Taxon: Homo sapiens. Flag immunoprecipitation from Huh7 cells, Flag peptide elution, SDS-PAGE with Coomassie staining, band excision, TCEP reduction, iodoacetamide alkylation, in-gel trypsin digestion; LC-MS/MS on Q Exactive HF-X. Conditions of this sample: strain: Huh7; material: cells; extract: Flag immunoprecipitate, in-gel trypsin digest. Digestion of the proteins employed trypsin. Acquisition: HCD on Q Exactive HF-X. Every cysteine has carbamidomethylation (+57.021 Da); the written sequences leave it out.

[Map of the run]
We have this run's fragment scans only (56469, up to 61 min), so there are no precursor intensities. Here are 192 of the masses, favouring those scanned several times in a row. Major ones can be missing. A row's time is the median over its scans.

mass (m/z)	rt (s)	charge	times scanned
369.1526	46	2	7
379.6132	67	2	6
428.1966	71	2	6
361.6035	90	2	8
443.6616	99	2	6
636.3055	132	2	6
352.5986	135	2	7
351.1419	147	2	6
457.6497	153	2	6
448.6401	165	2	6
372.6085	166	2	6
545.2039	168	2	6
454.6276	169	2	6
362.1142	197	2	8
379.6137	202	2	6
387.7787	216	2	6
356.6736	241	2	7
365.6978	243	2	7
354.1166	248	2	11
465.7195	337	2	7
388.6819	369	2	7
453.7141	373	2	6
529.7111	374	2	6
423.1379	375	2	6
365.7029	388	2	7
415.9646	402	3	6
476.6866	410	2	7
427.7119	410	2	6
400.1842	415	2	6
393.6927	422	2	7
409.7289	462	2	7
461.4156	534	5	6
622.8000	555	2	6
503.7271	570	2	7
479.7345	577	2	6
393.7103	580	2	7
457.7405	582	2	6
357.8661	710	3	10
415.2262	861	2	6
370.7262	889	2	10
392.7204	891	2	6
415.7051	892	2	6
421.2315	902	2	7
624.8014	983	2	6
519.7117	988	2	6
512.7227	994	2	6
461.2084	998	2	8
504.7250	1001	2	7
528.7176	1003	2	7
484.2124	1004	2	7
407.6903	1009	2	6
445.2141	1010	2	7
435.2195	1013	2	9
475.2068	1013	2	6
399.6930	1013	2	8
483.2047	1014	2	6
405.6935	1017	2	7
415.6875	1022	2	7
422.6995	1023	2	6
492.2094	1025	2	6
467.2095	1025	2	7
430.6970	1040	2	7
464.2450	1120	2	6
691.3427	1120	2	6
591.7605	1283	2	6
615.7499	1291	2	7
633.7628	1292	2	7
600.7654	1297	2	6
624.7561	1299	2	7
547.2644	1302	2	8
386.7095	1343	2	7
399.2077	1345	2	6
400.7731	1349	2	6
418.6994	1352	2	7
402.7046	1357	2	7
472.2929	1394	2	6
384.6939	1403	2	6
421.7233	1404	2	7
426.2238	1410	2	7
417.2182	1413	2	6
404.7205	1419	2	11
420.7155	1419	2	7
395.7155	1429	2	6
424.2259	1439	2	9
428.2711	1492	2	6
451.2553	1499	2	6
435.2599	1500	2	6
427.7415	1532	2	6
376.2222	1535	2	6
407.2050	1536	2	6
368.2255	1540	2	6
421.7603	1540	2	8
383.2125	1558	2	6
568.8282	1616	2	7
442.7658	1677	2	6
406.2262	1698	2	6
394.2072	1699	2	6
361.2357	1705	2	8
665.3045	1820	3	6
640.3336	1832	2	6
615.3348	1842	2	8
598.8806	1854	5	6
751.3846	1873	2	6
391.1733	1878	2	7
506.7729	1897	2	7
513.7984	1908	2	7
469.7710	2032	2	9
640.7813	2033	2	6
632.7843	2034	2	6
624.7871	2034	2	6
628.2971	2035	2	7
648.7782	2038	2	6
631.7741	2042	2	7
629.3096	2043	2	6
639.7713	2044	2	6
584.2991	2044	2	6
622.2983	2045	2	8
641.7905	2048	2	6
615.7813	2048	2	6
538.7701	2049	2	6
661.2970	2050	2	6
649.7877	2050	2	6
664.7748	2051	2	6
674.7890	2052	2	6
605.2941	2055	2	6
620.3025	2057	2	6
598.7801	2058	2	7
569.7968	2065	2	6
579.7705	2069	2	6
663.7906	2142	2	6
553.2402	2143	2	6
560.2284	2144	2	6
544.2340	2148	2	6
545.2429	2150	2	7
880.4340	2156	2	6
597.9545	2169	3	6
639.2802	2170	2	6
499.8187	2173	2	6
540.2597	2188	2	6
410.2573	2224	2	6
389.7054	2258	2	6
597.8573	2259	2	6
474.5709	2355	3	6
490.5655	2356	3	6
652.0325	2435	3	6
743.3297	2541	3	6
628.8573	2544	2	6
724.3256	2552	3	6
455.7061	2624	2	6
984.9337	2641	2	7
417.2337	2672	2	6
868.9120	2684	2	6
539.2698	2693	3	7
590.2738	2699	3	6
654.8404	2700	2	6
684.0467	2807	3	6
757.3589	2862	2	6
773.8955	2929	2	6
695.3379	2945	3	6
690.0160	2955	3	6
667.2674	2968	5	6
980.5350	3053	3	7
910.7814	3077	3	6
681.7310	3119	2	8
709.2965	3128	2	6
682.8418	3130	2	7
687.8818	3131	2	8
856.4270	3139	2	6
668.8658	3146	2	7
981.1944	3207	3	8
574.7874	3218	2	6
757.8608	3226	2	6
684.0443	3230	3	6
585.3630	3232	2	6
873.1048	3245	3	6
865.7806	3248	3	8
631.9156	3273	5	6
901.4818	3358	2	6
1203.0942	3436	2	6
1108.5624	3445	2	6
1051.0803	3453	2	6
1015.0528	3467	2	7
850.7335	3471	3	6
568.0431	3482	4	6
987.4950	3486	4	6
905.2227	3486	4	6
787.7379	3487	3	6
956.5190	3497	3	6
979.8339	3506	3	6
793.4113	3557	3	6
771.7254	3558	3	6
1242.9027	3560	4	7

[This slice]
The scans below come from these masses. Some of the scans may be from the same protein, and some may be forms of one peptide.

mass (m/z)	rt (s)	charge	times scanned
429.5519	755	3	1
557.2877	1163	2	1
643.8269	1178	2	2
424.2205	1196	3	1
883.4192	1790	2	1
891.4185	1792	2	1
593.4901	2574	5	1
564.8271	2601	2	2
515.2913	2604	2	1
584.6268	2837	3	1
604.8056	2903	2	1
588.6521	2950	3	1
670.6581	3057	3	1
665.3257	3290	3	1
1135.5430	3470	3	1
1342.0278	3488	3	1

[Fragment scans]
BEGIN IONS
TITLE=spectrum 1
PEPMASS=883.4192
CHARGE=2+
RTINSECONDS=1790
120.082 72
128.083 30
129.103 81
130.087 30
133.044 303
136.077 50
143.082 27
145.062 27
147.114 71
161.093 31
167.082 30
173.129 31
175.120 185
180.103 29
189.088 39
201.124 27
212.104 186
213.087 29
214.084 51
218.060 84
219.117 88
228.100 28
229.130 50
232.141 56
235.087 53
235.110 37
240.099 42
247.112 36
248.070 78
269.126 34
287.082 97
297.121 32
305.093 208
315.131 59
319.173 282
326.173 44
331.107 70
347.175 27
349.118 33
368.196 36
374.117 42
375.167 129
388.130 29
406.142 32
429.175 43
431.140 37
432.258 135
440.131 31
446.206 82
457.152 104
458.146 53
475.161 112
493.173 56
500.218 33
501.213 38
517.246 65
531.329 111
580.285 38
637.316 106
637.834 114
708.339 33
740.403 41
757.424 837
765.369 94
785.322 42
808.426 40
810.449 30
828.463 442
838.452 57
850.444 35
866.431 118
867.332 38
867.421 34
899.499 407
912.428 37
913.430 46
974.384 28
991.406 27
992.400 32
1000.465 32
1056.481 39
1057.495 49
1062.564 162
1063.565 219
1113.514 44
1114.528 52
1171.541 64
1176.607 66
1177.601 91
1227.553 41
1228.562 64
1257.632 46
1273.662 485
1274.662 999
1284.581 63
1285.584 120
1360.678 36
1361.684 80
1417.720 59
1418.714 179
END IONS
Match: TSCGSPNYAAPEVISGR [99%]
Protein: 5'-AMP-activated protein kinase catalytic subunit alpha-1 (PRKAA1, Q13131) (or a close relative)
Assigned peaks:
| m/z | ion |
|---|---|
| 757.424 | y7 |
| 1273.662 | y12 |
| 828.463 | y8 |
| 899.499 | y9 |
| 133.044 | C(cam) immonium |
| 319.173 | y3 |
| 305.093 | int. SCG |
| 212.104 | int. PN |
| 175.120 | y1 |
| 1062.564 | y10 |
| 432.258 | y4 |
| 375.167 | int. PNY |
| 475.161 | b5-H2O |
| 531.329 | y5 |
| 287.082 | int. SCG-H2O |
| 1177.601 | y11 M+1 |
| 218.060 | int. CG |
| 446.206 | int. PNYA |
| 248.070 | int. SC |
| 331.107 | b3-H2O |
| 1176.607 | y11 |
| 517.246 | int. PNYAA |
| 1417.720 | y14 |
| 493.173 | b5 |
| 232.141 | y2 |
| 136.077 | Y immonium |
| 326.173 | int. PEV |
| 740.403 | y7-NH3 |
| 189.088 | b2 |
| 867.332 | b8 |
| 1360.678 | y13 |
| 349.118 | b3 |
| 406.142 | b4 |
| 173.129 | int. IS-CO |
| 161.093 | a2 |
| 810.449 | y8-H2O |
| 388.130 | b4-H2O |
| 143.082 | int. AA |
| 991.406 | b10-H2O |
| 201.124 | int. IS |
| 145.062 | int. GS |
Likely also present: FSSCGGGGGSFGAGGGFGSR (2+), giving b2 235.110, y6 580.285, y9 765.369, y13 1113.514, y15 1227.553, y16 1284.581

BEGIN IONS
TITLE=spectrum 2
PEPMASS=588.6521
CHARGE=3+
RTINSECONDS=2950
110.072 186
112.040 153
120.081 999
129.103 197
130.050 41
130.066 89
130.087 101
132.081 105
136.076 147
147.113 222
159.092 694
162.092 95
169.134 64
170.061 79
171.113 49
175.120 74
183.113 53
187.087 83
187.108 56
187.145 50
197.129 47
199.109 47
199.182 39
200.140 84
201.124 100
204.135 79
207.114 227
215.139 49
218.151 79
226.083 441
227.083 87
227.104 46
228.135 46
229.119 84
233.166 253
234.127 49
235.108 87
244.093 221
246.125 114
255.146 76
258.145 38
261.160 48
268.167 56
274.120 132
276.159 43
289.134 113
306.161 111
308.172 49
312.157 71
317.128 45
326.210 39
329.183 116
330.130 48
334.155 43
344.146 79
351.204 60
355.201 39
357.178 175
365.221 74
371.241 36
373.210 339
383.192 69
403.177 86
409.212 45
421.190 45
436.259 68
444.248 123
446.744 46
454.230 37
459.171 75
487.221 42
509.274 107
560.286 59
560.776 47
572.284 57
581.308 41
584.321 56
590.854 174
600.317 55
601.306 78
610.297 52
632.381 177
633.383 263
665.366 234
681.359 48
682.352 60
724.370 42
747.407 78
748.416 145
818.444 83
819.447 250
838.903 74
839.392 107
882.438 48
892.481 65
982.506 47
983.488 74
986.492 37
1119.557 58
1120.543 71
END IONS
Match: IGH(+15.99)YILGDTLGVGTFGK [40%]
Protein: 5'-AMP-activated protein kinase catalytic subunit alpha-1 (PRKAA1, Q13131), if the peptide is right
Assigned peaks:
| m/z | ion |
|---|---|
| 120.081 | F immonium |
| 665.366 | y7 |
| 147.113 | y1 |
| 129.103 | y1-H2O |
| 110.072 | H immonium |
| 136.076 | Y immonium |
| 306.161 | b3-H2O |
| 509.274 | y5 |
| 130.087 | y1-NH3 |
| 204.135 | y2 |
| 351.204 | y3 |
| 187.108 | y2-NH3 |
| 600.317 | b5 |
| 171.113 | b2 |
| 258.145 | int. VGT |
| 986.492 | b9 |

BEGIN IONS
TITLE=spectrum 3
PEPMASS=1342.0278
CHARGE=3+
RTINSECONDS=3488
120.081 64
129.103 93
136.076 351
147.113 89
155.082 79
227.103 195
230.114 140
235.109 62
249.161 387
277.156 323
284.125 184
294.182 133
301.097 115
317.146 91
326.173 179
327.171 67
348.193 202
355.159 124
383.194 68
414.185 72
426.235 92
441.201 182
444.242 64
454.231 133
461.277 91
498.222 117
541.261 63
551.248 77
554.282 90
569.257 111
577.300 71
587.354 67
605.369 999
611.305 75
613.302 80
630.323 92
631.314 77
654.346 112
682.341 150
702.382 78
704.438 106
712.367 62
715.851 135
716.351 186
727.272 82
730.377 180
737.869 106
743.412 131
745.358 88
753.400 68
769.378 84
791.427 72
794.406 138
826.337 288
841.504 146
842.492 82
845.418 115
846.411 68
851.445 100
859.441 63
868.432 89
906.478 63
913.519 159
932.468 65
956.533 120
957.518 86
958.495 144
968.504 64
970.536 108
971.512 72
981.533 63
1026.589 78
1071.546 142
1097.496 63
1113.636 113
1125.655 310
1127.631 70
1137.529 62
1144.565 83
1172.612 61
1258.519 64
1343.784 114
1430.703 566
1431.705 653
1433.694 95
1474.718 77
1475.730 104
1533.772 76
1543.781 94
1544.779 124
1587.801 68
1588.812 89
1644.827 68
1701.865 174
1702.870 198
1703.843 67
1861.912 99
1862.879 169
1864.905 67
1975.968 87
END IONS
Match: LYAGPEVDIWSSGVILYALLCGTLPFDDDHVPTLFK via the M+2 peak [99%]
Protein: 5'-AMP-activated protein kinase catalytic subunit alpha-1 (PRKAA1, Q13131)
Assigned peaks:
| m/z | ion |
|---|---|
| 605.369 | y5 |
| 1431.705 | y12 M+1 |
| 1430.703 | y12 |
| 249.161 | a2 |
| 136.076 | Y immonium |
| 277.156 | b2 |
| 348.193 | b3 |
| 1702.870 | y15 M+1 |
| 716.351 | y12(2+) M+1 |
| 284.125 | int. GPE |
| 441.201 | int. PEVD |
| 730.377 | b7 |
| 326.173 | int. PEV |
| 1701.865 | y15 |
| 841.504 | y7 |
| 958.495 | b9 |
| 1071.546 | y9 |
| 715.851 | y12(2+) |
| 294.182 | y2 |
| 1544.779 | y13 M+1 |
| 956.533 | y8 |
| 845.418 | b8 |
| 704.438 | y6 |
| 1475.730 | b14 M+1 |
| 1861.912 | y16 |
| 1543.781 | y13 |
| 129.103 | y1-H2O |
| 461.277 | int. ILYA |
| 554.282 | int. PEVDI |
| 147.113 | y1 |
| 1588.812 | b15 M+1 |
| 1144.565 | b10 |
| 727.272 | int. PFDDDH |
| 613.302 | b6-H2O |
| 702.382 | a7 |
| 1474.718 | b14 |
| 631.314 | b6 |
| 1587.801 | b15 |
| 383.194 | int. GPEV |
| 1644.827 | y14 |
| 587.354 | y5-H2O |
| 1864.905 | b34(2+) |
| 120.081 | F immonium |
| 712.367 | b7-H2O |

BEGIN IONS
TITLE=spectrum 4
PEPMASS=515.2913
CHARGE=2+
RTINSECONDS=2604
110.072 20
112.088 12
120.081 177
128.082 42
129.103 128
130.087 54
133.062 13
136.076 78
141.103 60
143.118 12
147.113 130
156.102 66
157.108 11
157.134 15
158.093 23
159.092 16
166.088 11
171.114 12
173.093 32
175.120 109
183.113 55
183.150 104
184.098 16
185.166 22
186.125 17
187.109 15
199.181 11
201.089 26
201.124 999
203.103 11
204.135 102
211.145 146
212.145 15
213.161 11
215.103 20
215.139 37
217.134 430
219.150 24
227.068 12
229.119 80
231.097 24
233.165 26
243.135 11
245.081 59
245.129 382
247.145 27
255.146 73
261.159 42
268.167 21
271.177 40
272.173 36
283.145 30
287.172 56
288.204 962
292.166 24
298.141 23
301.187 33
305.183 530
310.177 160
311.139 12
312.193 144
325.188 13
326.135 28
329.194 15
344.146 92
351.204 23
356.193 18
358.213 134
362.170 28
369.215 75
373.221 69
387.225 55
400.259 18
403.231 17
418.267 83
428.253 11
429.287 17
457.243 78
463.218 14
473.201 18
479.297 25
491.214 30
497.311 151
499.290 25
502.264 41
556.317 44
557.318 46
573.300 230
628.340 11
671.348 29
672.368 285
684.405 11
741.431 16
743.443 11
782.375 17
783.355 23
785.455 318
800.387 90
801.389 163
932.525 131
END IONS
Match: PFLVAETPR [99%]
Protein: 5'-AMP-activated protein kinase catalytic subunit alpha-1 (PRKAA1, Q13131)
Assigned peaks:
| m/z | ion |
|---|---|
| 217.134 | a2 |
| 245.129 | b2 |
| 785.455 | y7 |
| 672.368 | y6 |
| 573.300 | y5 |
| 120.081 | F immonium |
| 358.213 | b3 |
| 932.525 | y8 |
| 175.120 | y1 |
| 255.146 | y2-NH3 |
| 373.221 | y3 |
| 502.264 | y4 |
| 272.173 | y2 |
| 158.093 | y1-NH3 |
| 356.193 | y3-NH3 |
| 112.088 | R-NH3 immonium |
| 157.108 | y1-H2O |

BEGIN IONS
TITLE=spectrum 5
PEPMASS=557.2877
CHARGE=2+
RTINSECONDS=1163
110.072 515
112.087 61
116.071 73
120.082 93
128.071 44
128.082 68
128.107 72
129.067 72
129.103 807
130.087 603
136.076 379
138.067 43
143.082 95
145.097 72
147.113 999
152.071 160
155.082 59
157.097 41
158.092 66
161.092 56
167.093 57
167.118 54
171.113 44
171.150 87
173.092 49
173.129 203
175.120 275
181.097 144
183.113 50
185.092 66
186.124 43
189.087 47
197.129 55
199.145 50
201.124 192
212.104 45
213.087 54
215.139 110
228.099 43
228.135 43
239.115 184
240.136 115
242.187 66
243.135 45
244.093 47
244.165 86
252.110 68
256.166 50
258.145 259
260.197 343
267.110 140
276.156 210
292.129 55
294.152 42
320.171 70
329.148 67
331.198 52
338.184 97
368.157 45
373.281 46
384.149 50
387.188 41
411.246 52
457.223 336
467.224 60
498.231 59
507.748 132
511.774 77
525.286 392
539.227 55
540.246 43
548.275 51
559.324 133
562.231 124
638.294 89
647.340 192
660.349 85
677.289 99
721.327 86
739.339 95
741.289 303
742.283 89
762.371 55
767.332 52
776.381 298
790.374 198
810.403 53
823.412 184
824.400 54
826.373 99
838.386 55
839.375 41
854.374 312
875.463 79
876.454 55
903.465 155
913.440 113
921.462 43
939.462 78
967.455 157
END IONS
Match: VTHEGNTVEK [90%]
Assigned peaks:
| m/z | ion |
|---|---|
| 147.113 | y1 |
| 129.103 | y1-H2O |
| 130.087 | y1-NH3 |
| 110.072 | H immonium |
| 457.223 | y8(2+) |
| 776.381 | y7 |
| 258.145 | y2-H2O |
| 276.156 | y2 |
| 173.129 | a2 |
| 201.124 | b2 |
| 647.340 | y6 |
| 967.455 | b9 |
| 507.748 | y9(2+) |
| 913.440 | y8 |
| 338.184 | b3 |
| 739.339 | b7 |
| 638.294 | b6 |
| 721.327 | b7-H2O |
| 939.462 | a9 |
| 320.171 | b3-H2O |
| 467.224 | b4 |
| 548.275 | precursor-H2O(2+) |
| 183.113 | b2-H2O |
| 368.157 | int. THE |

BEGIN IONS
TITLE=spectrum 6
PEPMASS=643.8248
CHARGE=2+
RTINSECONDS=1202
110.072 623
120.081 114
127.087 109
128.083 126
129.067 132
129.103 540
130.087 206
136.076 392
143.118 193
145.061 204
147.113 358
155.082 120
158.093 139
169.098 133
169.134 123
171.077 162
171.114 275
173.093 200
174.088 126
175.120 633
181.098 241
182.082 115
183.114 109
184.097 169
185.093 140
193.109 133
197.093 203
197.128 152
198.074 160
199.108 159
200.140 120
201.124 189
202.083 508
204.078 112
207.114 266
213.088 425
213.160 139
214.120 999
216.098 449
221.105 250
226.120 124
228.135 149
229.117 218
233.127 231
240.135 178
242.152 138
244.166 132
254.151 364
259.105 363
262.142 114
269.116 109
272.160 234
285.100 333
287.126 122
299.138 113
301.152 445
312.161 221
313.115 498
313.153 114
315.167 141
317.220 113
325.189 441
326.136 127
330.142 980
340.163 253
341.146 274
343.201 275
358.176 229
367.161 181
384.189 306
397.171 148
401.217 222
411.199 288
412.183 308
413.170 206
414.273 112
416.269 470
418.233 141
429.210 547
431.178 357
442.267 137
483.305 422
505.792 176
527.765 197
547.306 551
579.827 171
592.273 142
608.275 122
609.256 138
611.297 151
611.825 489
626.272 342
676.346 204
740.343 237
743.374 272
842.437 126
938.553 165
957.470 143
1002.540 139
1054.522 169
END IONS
Match: HM(+15.99)LQVDPM(+15.99)KR [85%]
Protein: 5'-AMP-activated protein kinase catalytic subunit alpha-1 (PRKAA1, Q13131)
Assigned peaks:
| m/z | ion |
|---|---|
| 175.120 | y1 |
| 110.072 | H immonium |
| 547.306 | y4 |
| 611.825 | precursor-CH4SO(2+) |
| 483.305 | y4-CH4SO |
| 285.100 | b2 |
| 221.105 | b2-CH4SO |
| 740.343 | b6 |
| 676.346 | b6-CH4SO |
| 938.553 | y8-CH4SO |
| 1002.540 | y8 |
| 158.093 | y1-NH3 |

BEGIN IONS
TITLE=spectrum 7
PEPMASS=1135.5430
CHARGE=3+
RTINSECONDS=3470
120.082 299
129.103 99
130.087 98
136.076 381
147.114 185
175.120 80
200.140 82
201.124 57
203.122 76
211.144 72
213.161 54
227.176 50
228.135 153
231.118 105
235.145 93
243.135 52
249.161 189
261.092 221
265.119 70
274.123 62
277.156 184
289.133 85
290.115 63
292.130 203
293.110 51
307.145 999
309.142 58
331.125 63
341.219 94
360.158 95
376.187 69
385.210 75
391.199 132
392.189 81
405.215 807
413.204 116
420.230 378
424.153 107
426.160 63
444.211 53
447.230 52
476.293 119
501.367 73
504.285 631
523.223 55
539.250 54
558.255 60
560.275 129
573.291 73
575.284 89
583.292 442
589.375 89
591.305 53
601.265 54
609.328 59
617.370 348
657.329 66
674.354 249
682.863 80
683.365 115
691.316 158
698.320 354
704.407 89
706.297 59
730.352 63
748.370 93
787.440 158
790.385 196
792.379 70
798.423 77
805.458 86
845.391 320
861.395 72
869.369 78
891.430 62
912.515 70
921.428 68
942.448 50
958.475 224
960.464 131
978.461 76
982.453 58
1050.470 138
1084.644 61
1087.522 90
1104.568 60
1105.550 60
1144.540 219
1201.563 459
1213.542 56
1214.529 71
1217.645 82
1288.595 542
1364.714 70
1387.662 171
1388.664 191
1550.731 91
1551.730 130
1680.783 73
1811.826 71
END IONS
Match: LYQVISTPSDIFMVMEYVSGGELFDYICK [99%]
Protein: 5'-AMP-activated protein kinase catalytic subunit alpha-1 (PRKAA1, Q13131)
Assigned peaks:
| m/z | ion |
|---|---|
| 307.145 | y2 |
| 405.215 | b3 |
| 504.285 | b4 |
| 1288.595 | y11 |
| 1201.563 | y10 |
| 583.292 | y4 |
| 136.076 | Y immonium |
| 420.230 | y3 |
| 698.320 | y5 |
| 617.370 | b5 |
| 845.391 | y6 |
| 120.082 | F immonium |
| 958.475 | y7 |
| 261.092 | int. ME |
| 1144.540 | y9 |
| 292.130 | int. YQ |
| 1388.664 | y12 M+1 |
| 249.161 | a2 |
| 147.114 | y1 |
| 277.156 | b2 |
| 1387.662 | y12 |
| 691.316 | int. PSDIFM |
| 787.440 | b7-H2O |
| 228.135 | int. QV |
| 391.199 | int. YQV |
| 1551.730 | y13 M+1 |
| 560.275 | int. PSDIF |
| 476.293 | a4 |
| 413.204 | int. PSDI |
| 424.153 | int. MEY |
| 231.118 | int. MV |
| 129.103 | y1-H2O |
| 130.087 | y1-NH3 |
| 360.158 | int. VME |
| 341.219 | int. QVI |
| 1550.731 | y13 |
| 1087.522 | y8 |
| 589.375 | a5 |
| 704.407 | b6 |
| 289.133 | y2-H2O |
| 1217.645 | b11 |
| 200.140 | int. QV-CO |
| 203.122 | int. MV-CO |
| 1364.714 | b12 |
| 376.187 | int. DIF |
| 331.125 | int. SGGE |
| 290.115 | y2-NH3 |
| 274.123 | int. IC |
| 1104.568 | b10 |
| 201.124 | int. IS |
| 523.223 | int. VMEY |
| 213.161 | int. VI |
| 539.250 | int. LFDY |
| 243.135 | int. EL |
| 447.230 | int. GELF |

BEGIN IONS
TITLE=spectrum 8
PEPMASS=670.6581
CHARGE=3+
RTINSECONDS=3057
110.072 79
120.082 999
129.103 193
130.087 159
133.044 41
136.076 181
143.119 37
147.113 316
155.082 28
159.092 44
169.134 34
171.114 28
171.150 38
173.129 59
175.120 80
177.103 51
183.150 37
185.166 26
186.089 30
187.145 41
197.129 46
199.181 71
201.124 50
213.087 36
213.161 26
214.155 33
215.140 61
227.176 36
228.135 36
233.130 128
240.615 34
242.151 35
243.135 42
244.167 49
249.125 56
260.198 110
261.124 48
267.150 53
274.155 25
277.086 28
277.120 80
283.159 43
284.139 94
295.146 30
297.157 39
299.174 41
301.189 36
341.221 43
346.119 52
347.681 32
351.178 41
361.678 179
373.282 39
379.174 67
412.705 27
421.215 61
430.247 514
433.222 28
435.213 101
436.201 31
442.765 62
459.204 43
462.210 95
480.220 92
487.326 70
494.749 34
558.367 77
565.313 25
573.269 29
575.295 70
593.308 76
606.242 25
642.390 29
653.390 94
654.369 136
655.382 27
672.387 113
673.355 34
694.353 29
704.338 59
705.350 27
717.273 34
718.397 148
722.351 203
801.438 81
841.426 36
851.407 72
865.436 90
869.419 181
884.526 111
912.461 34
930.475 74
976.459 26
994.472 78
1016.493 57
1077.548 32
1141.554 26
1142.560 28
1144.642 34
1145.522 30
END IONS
Match: PGSHTIEFFEM(+15.99)CANLIK [99%]
Protein: 5'-AMP-activated protein kinase catalytic subunit alpha-1 (PRKAA1, Q13131)
Assigned peaks:
| m/z | ion |
|---|---|
| 120.082 | F immonium |
| 147.113 | y1 |
| 722.351 | b7 |
| 129.103 | y1-H2O |
| 869.419 | b8 |
| 361.678 | b7(2+) |
| 130.087 | y1-NH3 |
| 718.397 | y6 |
| 260.198 | y2 |
| 435.213 | b8(2+) |
| 462.210 | b5-H2O |
| 480.220 | b5 |
| 865.436 | y7 |
| 801.438 | y7-CH4SO |
| 277.120 | int. EF |
| 110.072 | H immonium |
| 994.472 | y8 |
| 558.367 | y5 |
| 593.308 | b6 |
| 930.475 | y8-CH4SO |
| 851.407 | b8-H2O |
| 199.181 | int. LI-CO |
| 575.295 | b6-H2O |
| 487.326 | y4 |
| 379.174 | b4 |
| 215.140 | int. TI |
| 704.338 | b7-H2O |
| 1016.493 | b9 |
| 249.125 | int. EF-CO |
| 267.150 | int. FF-CO |
| 346.119 | int. CAN |
| 244.167 | y4(2+) |
| 197.129 | int. TI-H2O |
| 341.221 | int. NLI |
| 459.204 | int. CANL |
| 243.135 | int. IE |
| 299.174 | int. ANL |
| 133.044 | C(cam) immonium |
| 187.145 | y3(2+) |
| 351.178 | a4 |
| 297.157 | b6(2+) |
| 373.282 | y3 |
| 841.426 | a8 |
| 227.176 | int. LI |
| 228.135 | int. NL |
| 240.615 | b5(2+) |
| 1077.548 | y9-CH4SO |
| 295.146 | int. FF |
| 1145.522 | b10 |
| 186.089 | int. AN |
| 694.353 | a7 |
| 573.269 | b10(2+) |
| 155.082 | b2 |
| 433.222 | y7(2+) |
| 277.086 | int. EM(+15.99) |
| 976.459 | y8-H2O |
| 565.313 | a6 |

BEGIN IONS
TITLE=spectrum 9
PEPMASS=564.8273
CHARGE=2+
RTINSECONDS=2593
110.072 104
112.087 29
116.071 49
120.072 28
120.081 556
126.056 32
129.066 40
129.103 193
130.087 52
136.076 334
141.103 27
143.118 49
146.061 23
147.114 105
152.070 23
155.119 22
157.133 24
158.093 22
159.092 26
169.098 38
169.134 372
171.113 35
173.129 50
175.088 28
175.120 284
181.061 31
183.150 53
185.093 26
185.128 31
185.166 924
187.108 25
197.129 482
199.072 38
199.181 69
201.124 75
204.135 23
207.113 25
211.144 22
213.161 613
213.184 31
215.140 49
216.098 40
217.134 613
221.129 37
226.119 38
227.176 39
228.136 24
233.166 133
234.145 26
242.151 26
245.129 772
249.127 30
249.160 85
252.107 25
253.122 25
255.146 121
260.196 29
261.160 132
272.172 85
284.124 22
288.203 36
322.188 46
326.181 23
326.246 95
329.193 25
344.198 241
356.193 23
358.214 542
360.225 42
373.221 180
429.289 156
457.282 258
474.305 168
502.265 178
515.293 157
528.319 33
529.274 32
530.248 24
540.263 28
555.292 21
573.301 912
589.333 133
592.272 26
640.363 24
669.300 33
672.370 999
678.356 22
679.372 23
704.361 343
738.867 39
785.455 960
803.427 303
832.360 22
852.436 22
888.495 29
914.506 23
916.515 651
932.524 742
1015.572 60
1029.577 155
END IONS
Relative to scan 4, this peptide measures about 99.07 Da heavier. Shared peaks include that scan's y1, y2, y3, y4, y5, y6, y7 and y8. Shifted by that mass: that scan's b2 to 344.198 (b3 here), b3 to 457.282 (b4 here).
Match: VPFLVAETPR [99%]
Protein: 5'-AMP-activated protein kinase catalytic subunit alpha-1 (PRKAA1, Q13131)
Assigned peaks:
| m/z | ion |
|---|---|
| 672.370 | y6 |
| 785.455 | y7 |
| 185.166 | int. LV-CO |
| 573.301 | y5 |
| 245.129 | int. PF |
| 932.524 | y8 |
| 213.161 | int. LV |
| 217.134 | int. PF-CO |
| 120.081 | F immonium |
| 358.214 | int. PFL |
| 197.129 | b2 |
| 169.134 | a2 |
| 175.120 | y1 |
| 457.282 | b4 |
| 344.198 | b3 |
| 373.221 | y3 |
| 502.265 | y4 |
| 515.293 | y9(2+) |
| 429.289 | a4 |
| 1029.577 | y9 |
| 233.166 | int. FL-CO |
| 261.160 | int. FL |
| 255.146 | y2-NH3 |
| 272.172 | y2 |
| 143.118 | int. VA-CO |
| 171.113 | int. VA |
| 528.319 | int. PFLVA |
| 112.087 | R-NH3 immonium |
| 914.506 | y8-H2O |
| 356.193 | y3-NH3 |
| 158.093 | y1-NH3 |
| 555.292 | y5-H2O |

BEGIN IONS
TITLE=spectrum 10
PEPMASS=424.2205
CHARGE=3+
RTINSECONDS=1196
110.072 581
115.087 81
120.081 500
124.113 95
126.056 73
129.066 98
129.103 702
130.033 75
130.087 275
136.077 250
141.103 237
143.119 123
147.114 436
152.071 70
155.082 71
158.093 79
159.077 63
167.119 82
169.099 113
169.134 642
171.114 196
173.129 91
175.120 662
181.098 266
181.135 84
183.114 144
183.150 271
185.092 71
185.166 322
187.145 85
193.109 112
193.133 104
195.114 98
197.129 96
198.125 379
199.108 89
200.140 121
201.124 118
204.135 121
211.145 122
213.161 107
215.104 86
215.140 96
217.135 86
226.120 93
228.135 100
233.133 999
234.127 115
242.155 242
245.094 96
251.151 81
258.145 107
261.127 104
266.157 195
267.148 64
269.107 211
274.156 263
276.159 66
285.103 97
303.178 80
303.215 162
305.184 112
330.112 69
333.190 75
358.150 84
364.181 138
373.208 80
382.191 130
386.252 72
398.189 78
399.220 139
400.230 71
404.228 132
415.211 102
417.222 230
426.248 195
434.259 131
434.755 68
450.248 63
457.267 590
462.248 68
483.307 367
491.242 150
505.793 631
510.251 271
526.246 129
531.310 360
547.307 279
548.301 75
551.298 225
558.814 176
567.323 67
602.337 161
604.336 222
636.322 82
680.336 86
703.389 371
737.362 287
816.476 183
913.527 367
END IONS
Against scan 6, this peptide measures about 16.00 Da lighter. Shared peaks include scan 6's y1 and y4. Shifted by that mass: that scan's b2 to 269.107.
Match: HMLQVDPM(+15.99)KR [60%] or HM(+15.99)LQVDPMKR [40%]
Too few site-determining ions to place the modification firmly.
Protein: 5'-AMP-activated protein kinase catalytic subunit alpha-1 (PRKAA1, Q13131)
Assigned peaks under the best match:
| m/z | ion |
|---|---|
| 175.120 | y1 |
| 110.072 | H immonium |
| 483.307 | y4-CH4SO |
| 547.307 | y4 |
| 510.251 | b4 |
| 274.156 | y4(2+) |
| 242.155 | y4-CH4SO(2+) |
| 269.107 | b2 |
| 303.215 | y2 |
| 364.181 | b3-H2O |
| 382.191 | b3 |
| 158.093 | y1-NH3 |
| 386.252 | y3-CH4SO |
| 450.248 | y3 |

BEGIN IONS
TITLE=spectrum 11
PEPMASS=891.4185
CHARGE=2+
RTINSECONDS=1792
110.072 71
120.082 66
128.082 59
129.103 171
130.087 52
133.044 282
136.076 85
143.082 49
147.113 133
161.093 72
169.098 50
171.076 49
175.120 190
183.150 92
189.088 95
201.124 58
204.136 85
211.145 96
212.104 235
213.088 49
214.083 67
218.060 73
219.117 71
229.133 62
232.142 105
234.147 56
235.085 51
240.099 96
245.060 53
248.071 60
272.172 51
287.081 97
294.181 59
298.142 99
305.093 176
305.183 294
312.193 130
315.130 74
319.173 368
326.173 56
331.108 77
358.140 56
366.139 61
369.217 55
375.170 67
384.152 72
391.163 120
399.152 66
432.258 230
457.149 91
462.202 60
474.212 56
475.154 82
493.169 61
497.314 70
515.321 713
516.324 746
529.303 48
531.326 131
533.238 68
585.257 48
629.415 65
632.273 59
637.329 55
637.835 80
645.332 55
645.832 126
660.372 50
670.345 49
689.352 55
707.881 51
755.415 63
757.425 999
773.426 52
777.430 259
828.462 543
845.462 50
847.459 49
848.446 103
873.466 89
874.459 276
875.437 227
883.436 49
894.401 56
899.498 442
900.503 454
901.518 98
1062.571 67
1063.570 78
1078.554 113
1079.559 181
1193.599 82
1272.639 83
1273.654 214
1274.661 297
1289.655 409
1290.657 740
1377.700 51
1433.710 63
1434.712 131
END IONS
Match: unassigned

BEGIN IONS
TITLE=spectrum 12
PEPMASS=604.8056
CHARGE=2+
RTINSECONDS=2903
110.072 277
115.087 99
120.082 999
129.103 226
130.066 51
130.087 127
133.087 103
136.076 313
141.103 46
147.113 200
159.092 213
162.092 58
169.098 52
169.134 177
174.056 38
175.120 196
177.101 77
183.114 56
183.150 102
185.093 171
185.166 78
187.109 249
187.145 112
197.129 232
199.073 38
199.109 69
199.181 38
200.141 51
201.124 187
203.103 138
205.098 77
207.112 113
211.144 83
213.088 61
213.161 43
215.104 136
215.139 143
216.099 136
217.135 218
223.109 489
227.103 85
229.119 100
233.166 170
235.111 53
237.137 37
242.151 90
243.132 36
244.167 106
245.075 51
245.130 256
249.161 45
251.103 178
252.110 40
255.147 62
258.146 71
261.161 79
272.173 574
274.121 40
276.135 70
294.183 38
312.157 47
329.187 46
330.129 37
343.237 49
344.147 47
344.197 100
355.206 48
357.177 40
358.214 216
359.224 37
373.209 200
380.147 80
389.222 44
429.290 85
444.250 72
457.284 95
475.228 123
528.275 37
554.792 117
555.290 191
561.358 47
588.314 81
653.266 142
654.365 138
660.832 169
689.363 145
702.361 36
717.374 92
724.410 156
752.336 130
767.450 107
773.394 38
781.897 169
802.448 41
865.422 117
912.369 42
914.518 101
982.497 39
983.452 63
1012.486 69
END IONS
Relative to scan 9, this peptide measures about 79.96 Da heavier. The peaks in common include that scan's b2, b3, b4, y1 and y2. Shifted by that mass: scan 9's y5 to 653.266, y6 to 752.336, y7 to 865.422, y8 to 1012.486.
Match: VPFLVAET(+79.97)PR [90%]
Protein: 5'-AMP-activated protein kinase catalytic subunit alpha-1 (PRKAA1, Q13131)
Assigned peaks:
| m/z | ion |
|---|---|
| 120.082 | F immonium |
| 272.173 | y2 |
| 197.129 | b2 |
| 358.214 | int. PFL |
| 175.120 | y1 |
| 555.290 | y5-H3PO4 |
| 169.134 | a2 |
| 653.266 | y5 |
| 654.365 | y6-H3PO4 |
| 752.336 | y6 |
| 865.422 | y7 |
| 767.450 | y7-H3PO4 |
| 914.518 | y8-H3PO4 |
| 344.197 | b3 |
| 457.284 | b4 |
| 429.290 | a4 |
| 1012.486 | y8 |
| 255.147 | y2-NH3 |
| 355.206 | y3-H3PO4 |

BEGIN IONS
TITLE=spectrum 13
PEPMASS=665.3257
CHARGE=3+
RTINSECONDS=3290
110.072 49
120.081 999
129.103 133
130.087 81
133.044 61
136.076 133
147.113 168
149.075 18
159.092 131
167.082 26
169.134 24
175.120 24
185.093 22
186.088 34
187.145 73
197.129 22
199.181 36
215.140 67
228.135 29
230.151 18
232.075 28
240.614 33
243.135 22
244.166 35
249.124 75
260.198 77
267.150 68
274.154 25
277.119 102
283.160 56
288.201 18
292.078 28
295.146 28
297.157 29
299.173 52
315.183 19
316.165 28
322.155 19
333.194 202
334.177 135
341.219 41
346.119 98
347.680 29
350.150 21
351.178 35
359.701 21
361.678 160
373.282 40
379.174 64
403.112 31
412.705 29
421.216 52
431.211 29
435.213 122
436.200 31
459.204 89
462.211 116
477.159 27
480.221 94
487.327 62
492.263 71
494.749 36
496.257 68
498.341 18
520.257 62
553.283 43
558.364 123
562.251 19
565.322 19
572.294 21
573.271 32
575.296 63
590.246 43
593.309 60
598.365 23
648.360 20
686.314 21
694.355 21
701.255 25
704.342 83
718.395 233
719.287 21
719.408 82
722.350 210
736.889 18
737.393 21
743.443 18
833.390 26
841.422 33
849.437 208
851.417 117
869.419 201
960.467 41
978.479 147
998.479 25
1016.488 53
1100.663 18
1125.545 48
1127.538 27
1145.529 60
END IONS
Compared with scan 8, this peptide measures about 16.00 Da lighter. Recurring here: that scan's y1, y2, y3, y3(2+), y4, y4(2+), y5 and y6. Shifted by that mass: that scan's y7 to 849.437, y8 to 978.479.
Match: PGSHTIEFFEMCANLIK [99%]
Protein: 5'-AMP-activated protein kinase catalytic subunit alpha-1 (PRKAA1, Q13131)
Assigned peaks:
| m/z | ion |
|---|---|
| 120.081 | F immonium |
| 718.395 | y6 |
| 722.350 | b7 |
| 849.437 | y7 |
| 869.419 | b8 |
| 147.113 | y1 |
| 361.678 | b7(2+) |
| 978.479 | y8 |
| 129.103 | y1-H2O |
| 558.364 | y5 |
| 435.213 | b8(2+) |
| 462.211 | b5-H2O |
| 277.119 | int. EF |
| 346.119 | int. CAN |
| 480.221 | b5 |
| 459.204 | int. CANL |
| 704.342 | b7-H2O |
| 130.087 | y1-NH3 |
| 260.198 | y2 |
| 249.124 | int. EF-CO |
| 187.145 | y3(2+) |
| 267.150 | int. FF-CO |
| 215.140 | int. TI |
| 379.174 | b4 |
| 575.296 | b6-H2O |
| 487.327 | y4 |
| 133.044 | C(cam) immonium |
| 593.309 | b6 |
| 1145.529 | b10 |
| 1016.488 | b9 |
| 299.173 | int. ANL |
| 110.072 | H immonium |
| 1125.545 | y9 |
| 341.219 | int. NLI |
| 960.467 | y8-H2O |
| 373.282 | y3 |
| 244.166 | y4(2+) |
| 351.178 | a4 |
| 186.088 | int. AN |
| 240.614 | b5(2+) |
| 841.422 | a8 |
| 573.271 | b10(2+) |
| 297.157 | b6(2+) |
| 228.135 | int. NL |
| 232.075 | int. CA |
| 295.146 | int. FF |
| 292.078 | int. MC |
| 477.159 | int. MCAN |
| 998.479 | b9-H2O |
| 197.129 | int. TI-H2O |
| 243.135 | int. IE |
| 359.701 | y6(2+) |
| 694.355 | a7 |

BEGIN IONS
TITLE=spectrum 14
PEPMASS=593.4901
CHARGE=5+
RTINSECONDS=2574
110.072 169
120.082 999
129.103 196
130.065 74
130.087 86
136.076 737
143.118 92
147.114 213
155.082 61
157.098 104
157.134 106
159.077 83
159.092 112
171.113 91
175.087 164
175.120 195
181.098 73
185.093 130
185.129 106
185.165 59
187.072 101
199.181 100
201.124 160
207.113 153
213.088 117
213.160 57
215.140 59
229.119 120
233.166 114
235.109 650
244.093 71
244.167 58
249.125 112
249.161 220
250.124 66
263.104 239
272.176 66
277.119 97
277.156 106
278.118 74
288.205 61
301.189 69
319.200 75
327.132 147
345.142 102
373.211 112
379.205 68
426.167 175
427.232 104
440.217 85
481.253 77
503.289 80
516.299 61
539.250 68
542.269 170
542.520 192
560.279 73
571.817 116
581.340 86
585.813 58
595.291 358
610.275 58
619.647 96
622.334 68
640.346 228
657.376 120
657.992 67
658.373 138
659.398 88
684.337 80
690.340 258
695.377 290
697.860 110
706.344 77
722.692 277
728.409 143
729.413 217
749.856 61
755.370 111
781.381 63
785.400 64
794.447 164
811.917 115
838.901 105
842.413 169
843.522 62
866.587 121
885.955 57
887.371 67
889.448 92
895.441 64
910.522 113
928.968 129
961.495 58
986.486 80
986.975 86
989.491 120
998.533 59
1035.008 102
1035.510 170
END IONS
Match: DFYLATSPPDSFLDDHHLTRPHPER [99%]
Protein: 5'-AMP-activated protein kinase catalytic subunit alpha-1 (PRKAA1, Q13131)
Assigned peaks:
| m/z | ion |
|---|---|
| 120.082 | F immonium |
| 136.076 | Y immonium |
| 235.109 | a2 |
| 722.692 | y18(3+) |
| 690.340 | y17(3+) |
| 263.104 | b2 |
| 640.346 | y10(2+) |
| 175.120 | y1 |
| 426.167 | b3 |
| 1035.510 | y17(2+) M+1 |
| 110.072 | H immonium |
| 928.968 | y15(2+) |
| 571.817 | y9(2+) |
| 811.917 | y13(2+) |
| 373.211 | int. LATS |
| 755.370 | y12(2+) |
| 697.860 | y11(2+) |
| 427.232 | y10(3+) |
| 1035.008 | y17(2+) |
| 619.647 | y15(3+) |
| 986.486 | y16(2+) |
| 503.289 | y8(2+) |
| 560.279 | int. PDSFL |
| 539.250 | b4 |
| 657.992 | y16(3+) |

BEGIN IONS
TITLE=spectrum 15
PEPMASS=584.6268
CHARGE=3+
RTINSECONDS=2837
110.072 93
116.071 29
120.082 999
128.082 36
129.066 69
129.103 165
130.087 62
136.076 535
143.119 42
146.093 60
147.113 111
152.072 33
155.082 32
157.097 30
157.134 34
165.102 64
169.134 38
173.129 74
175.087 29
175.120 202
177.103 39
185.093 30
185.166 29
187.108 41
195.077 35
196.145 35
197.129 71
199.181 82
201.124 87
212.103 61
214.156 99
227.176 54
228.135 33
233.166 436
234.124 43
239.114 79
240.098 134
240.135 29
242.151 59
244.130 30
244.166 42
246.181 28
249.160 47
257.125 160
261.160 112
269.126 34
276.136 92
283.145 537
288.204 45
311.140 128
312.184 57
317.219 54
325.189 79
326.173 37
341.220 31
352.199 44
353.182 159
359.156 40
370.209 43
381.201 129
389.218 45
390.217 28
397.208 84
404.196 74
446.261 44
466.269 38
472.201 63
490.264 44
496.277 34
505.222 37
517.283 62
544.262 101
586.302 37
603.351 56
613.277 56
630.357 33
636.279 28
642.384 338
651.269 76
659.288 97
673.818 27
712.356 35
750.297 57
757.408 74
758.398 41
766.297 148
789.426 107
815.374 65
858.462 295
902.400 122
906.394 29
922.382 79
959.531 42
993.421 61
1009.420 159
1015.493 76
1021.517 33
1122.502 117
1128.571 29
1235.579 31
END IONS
Match: LFQQILSGVDYCH(+15.99)R [45%]
Protein: 5'-AMP-activated protein kinase catalytic subunit alpha-1 (PRKAA1, Q13131), if the peptide is right
Assigned peaks:
| m/z | ion |
|---|---|
| 120.082 | F immonium |
| 136.076 | Y immonium |
| 233.166 | a2 |
| 175.120 | y1 |
| 1009.420 | y8 |
| 766.297 | y5 |
| 1122.502 | y9 |
| 261.160 | b2 |
| 110.072 | H immonium |
| 922.382 | y7 |
| 651.269 | y4 |
| 404.196 | int. FQQ |
| 517.283 | b4 |
| 389.218 | b3 |
| 370.209 | int. QQI |
| 359.156 | int. SGVD |
| 630.357 | b5 |
| 1235.579 | y10 |
| 244.130 | int. SGV |
| 673.818 | y11-NH3(2+) |

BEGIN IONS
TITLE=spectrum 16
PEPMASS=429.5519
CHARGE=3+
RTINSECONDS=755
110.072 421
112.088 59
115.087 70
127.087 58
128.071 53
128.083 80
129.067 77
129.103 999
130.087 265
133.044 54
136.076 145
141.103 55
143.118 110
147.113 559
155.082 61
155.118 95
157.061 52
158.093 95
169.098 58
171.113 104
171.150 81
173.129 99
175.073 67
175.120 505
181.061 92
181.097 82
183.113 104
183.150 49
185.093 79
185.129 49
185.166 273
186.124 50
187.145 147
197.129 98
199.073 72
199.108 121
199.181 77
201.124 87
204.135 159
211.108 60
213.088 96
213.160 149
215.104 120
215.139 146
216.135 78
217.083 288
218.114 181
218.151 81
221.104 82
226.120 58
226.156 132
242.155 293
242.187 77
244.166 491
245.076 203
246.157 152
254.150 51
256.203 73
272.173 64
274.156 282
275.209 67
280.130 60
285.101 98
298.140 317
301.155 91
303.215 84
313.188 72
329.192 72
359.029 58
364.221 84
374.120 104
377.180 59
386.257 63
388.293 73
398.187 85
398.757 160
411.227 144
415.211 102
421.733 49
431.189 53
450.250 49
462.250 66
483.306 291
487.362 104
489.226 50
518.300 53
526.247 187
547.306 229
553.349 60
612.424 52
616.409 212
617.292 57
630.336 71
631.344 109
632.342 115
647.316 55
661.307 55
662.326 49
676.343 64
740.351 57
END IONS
The same neutral mass as scan 6, at another charge, but 7 min earlier. Recurring here: that scan's b2, b6, y1 and y4.
Match: HM(+15.99)LQVDPM(+15.99)KR [99%]
Protein: 5'-AMP-activated protein kinase catalytic subunit alpha-1 (PRKAA1, Q13131)
Assigned peaks:
| m/z | ion |
|---|---|
| 175.120 | y1 |
| 110.072 | H immonium |
| 242.155 | y4-CH4SO(2+) |
| 483.306 | y4-CH4SO |
| 274.156 | y4(2+) |
| 547.306 | y4 |
| 526.247 | b4 |
| 285.101 | b2 |
| 158.093 | y1-NH3 |
| 398.187 | b3 |
| 303.215 | y2 |
| 221.104 | b2-CH4SO |
| 462.250 | b4-CH4SO |
| 676.343 | b6-CH4SO |
| 112.088 | R-NH3 immonium |
| 740.351 | b6 |
| 450.250 | y3 |
| 662.326 | y5 |

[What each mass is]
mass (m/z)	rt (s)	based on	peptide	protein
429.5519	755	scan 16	HM(+15.99)LQVDPM(+15.99)KR	PRKAA1
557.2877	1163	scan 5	VTHEGNTVEK	-
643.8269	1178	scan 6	HM(+15.99)LQVDPM(+15.99)KR	PRKAA1
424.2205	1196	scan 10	HMLQVDPM(+15.99)KR (site uncertain)	PRKAA1
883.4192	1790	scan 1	TSCGSPNYAAPEVISGR	PRKAA1 (or a close relative)
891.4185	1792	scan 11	unknown	-
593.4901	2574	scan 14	DFYLATSPPDSFLDDHHLTRPHPER	PRKAA1
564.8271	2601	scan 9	VPFLVAETPR	PRKAA1
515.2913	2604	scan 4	PFLVAETPR	PRKAA1
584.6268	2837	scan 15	LFQQILSGVDYCH(+15.99)R (only a guess)	PRKAA1, if the peptide is right
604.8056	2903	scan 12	VPFLVAET(+79.97)PR	PRKAA1
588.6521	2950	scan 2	IGH(+15.99)YILGDTLGVGTFGK (only a guess)	PRKAA1, if the peptide is right
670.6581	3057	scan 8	PGSHTIEFFEM(+15.99)CANLIK	PRKAA1
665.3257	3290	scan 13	PGSHTIEFFEMCANLIK	PRKAA1
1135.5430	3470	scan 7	LYQVISTPSDIFMVMEYVSGGELFDYICK	PRKAA1
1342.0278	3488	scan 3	LYAGPEVDIWSSGVILYALLCGTLPFDDDHVPTLFK via the M+2 peak	PRKAA1

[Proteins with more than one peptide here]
- Scans 1, 3, 4, 6, 7, 8, 9, 10, 12, 13, 14 and 16: 8 peptides of 5'-AMP-activated protein kinase catalytic subunit alpha-1 (PRKAA1, Q13131). These scans cover residues 90-118, 183-235, 258-267, 350-384 and 539-555 of its 559 residues. 1 of the peptides could also come from a close relative. Scans 2 and 15 may belong here too.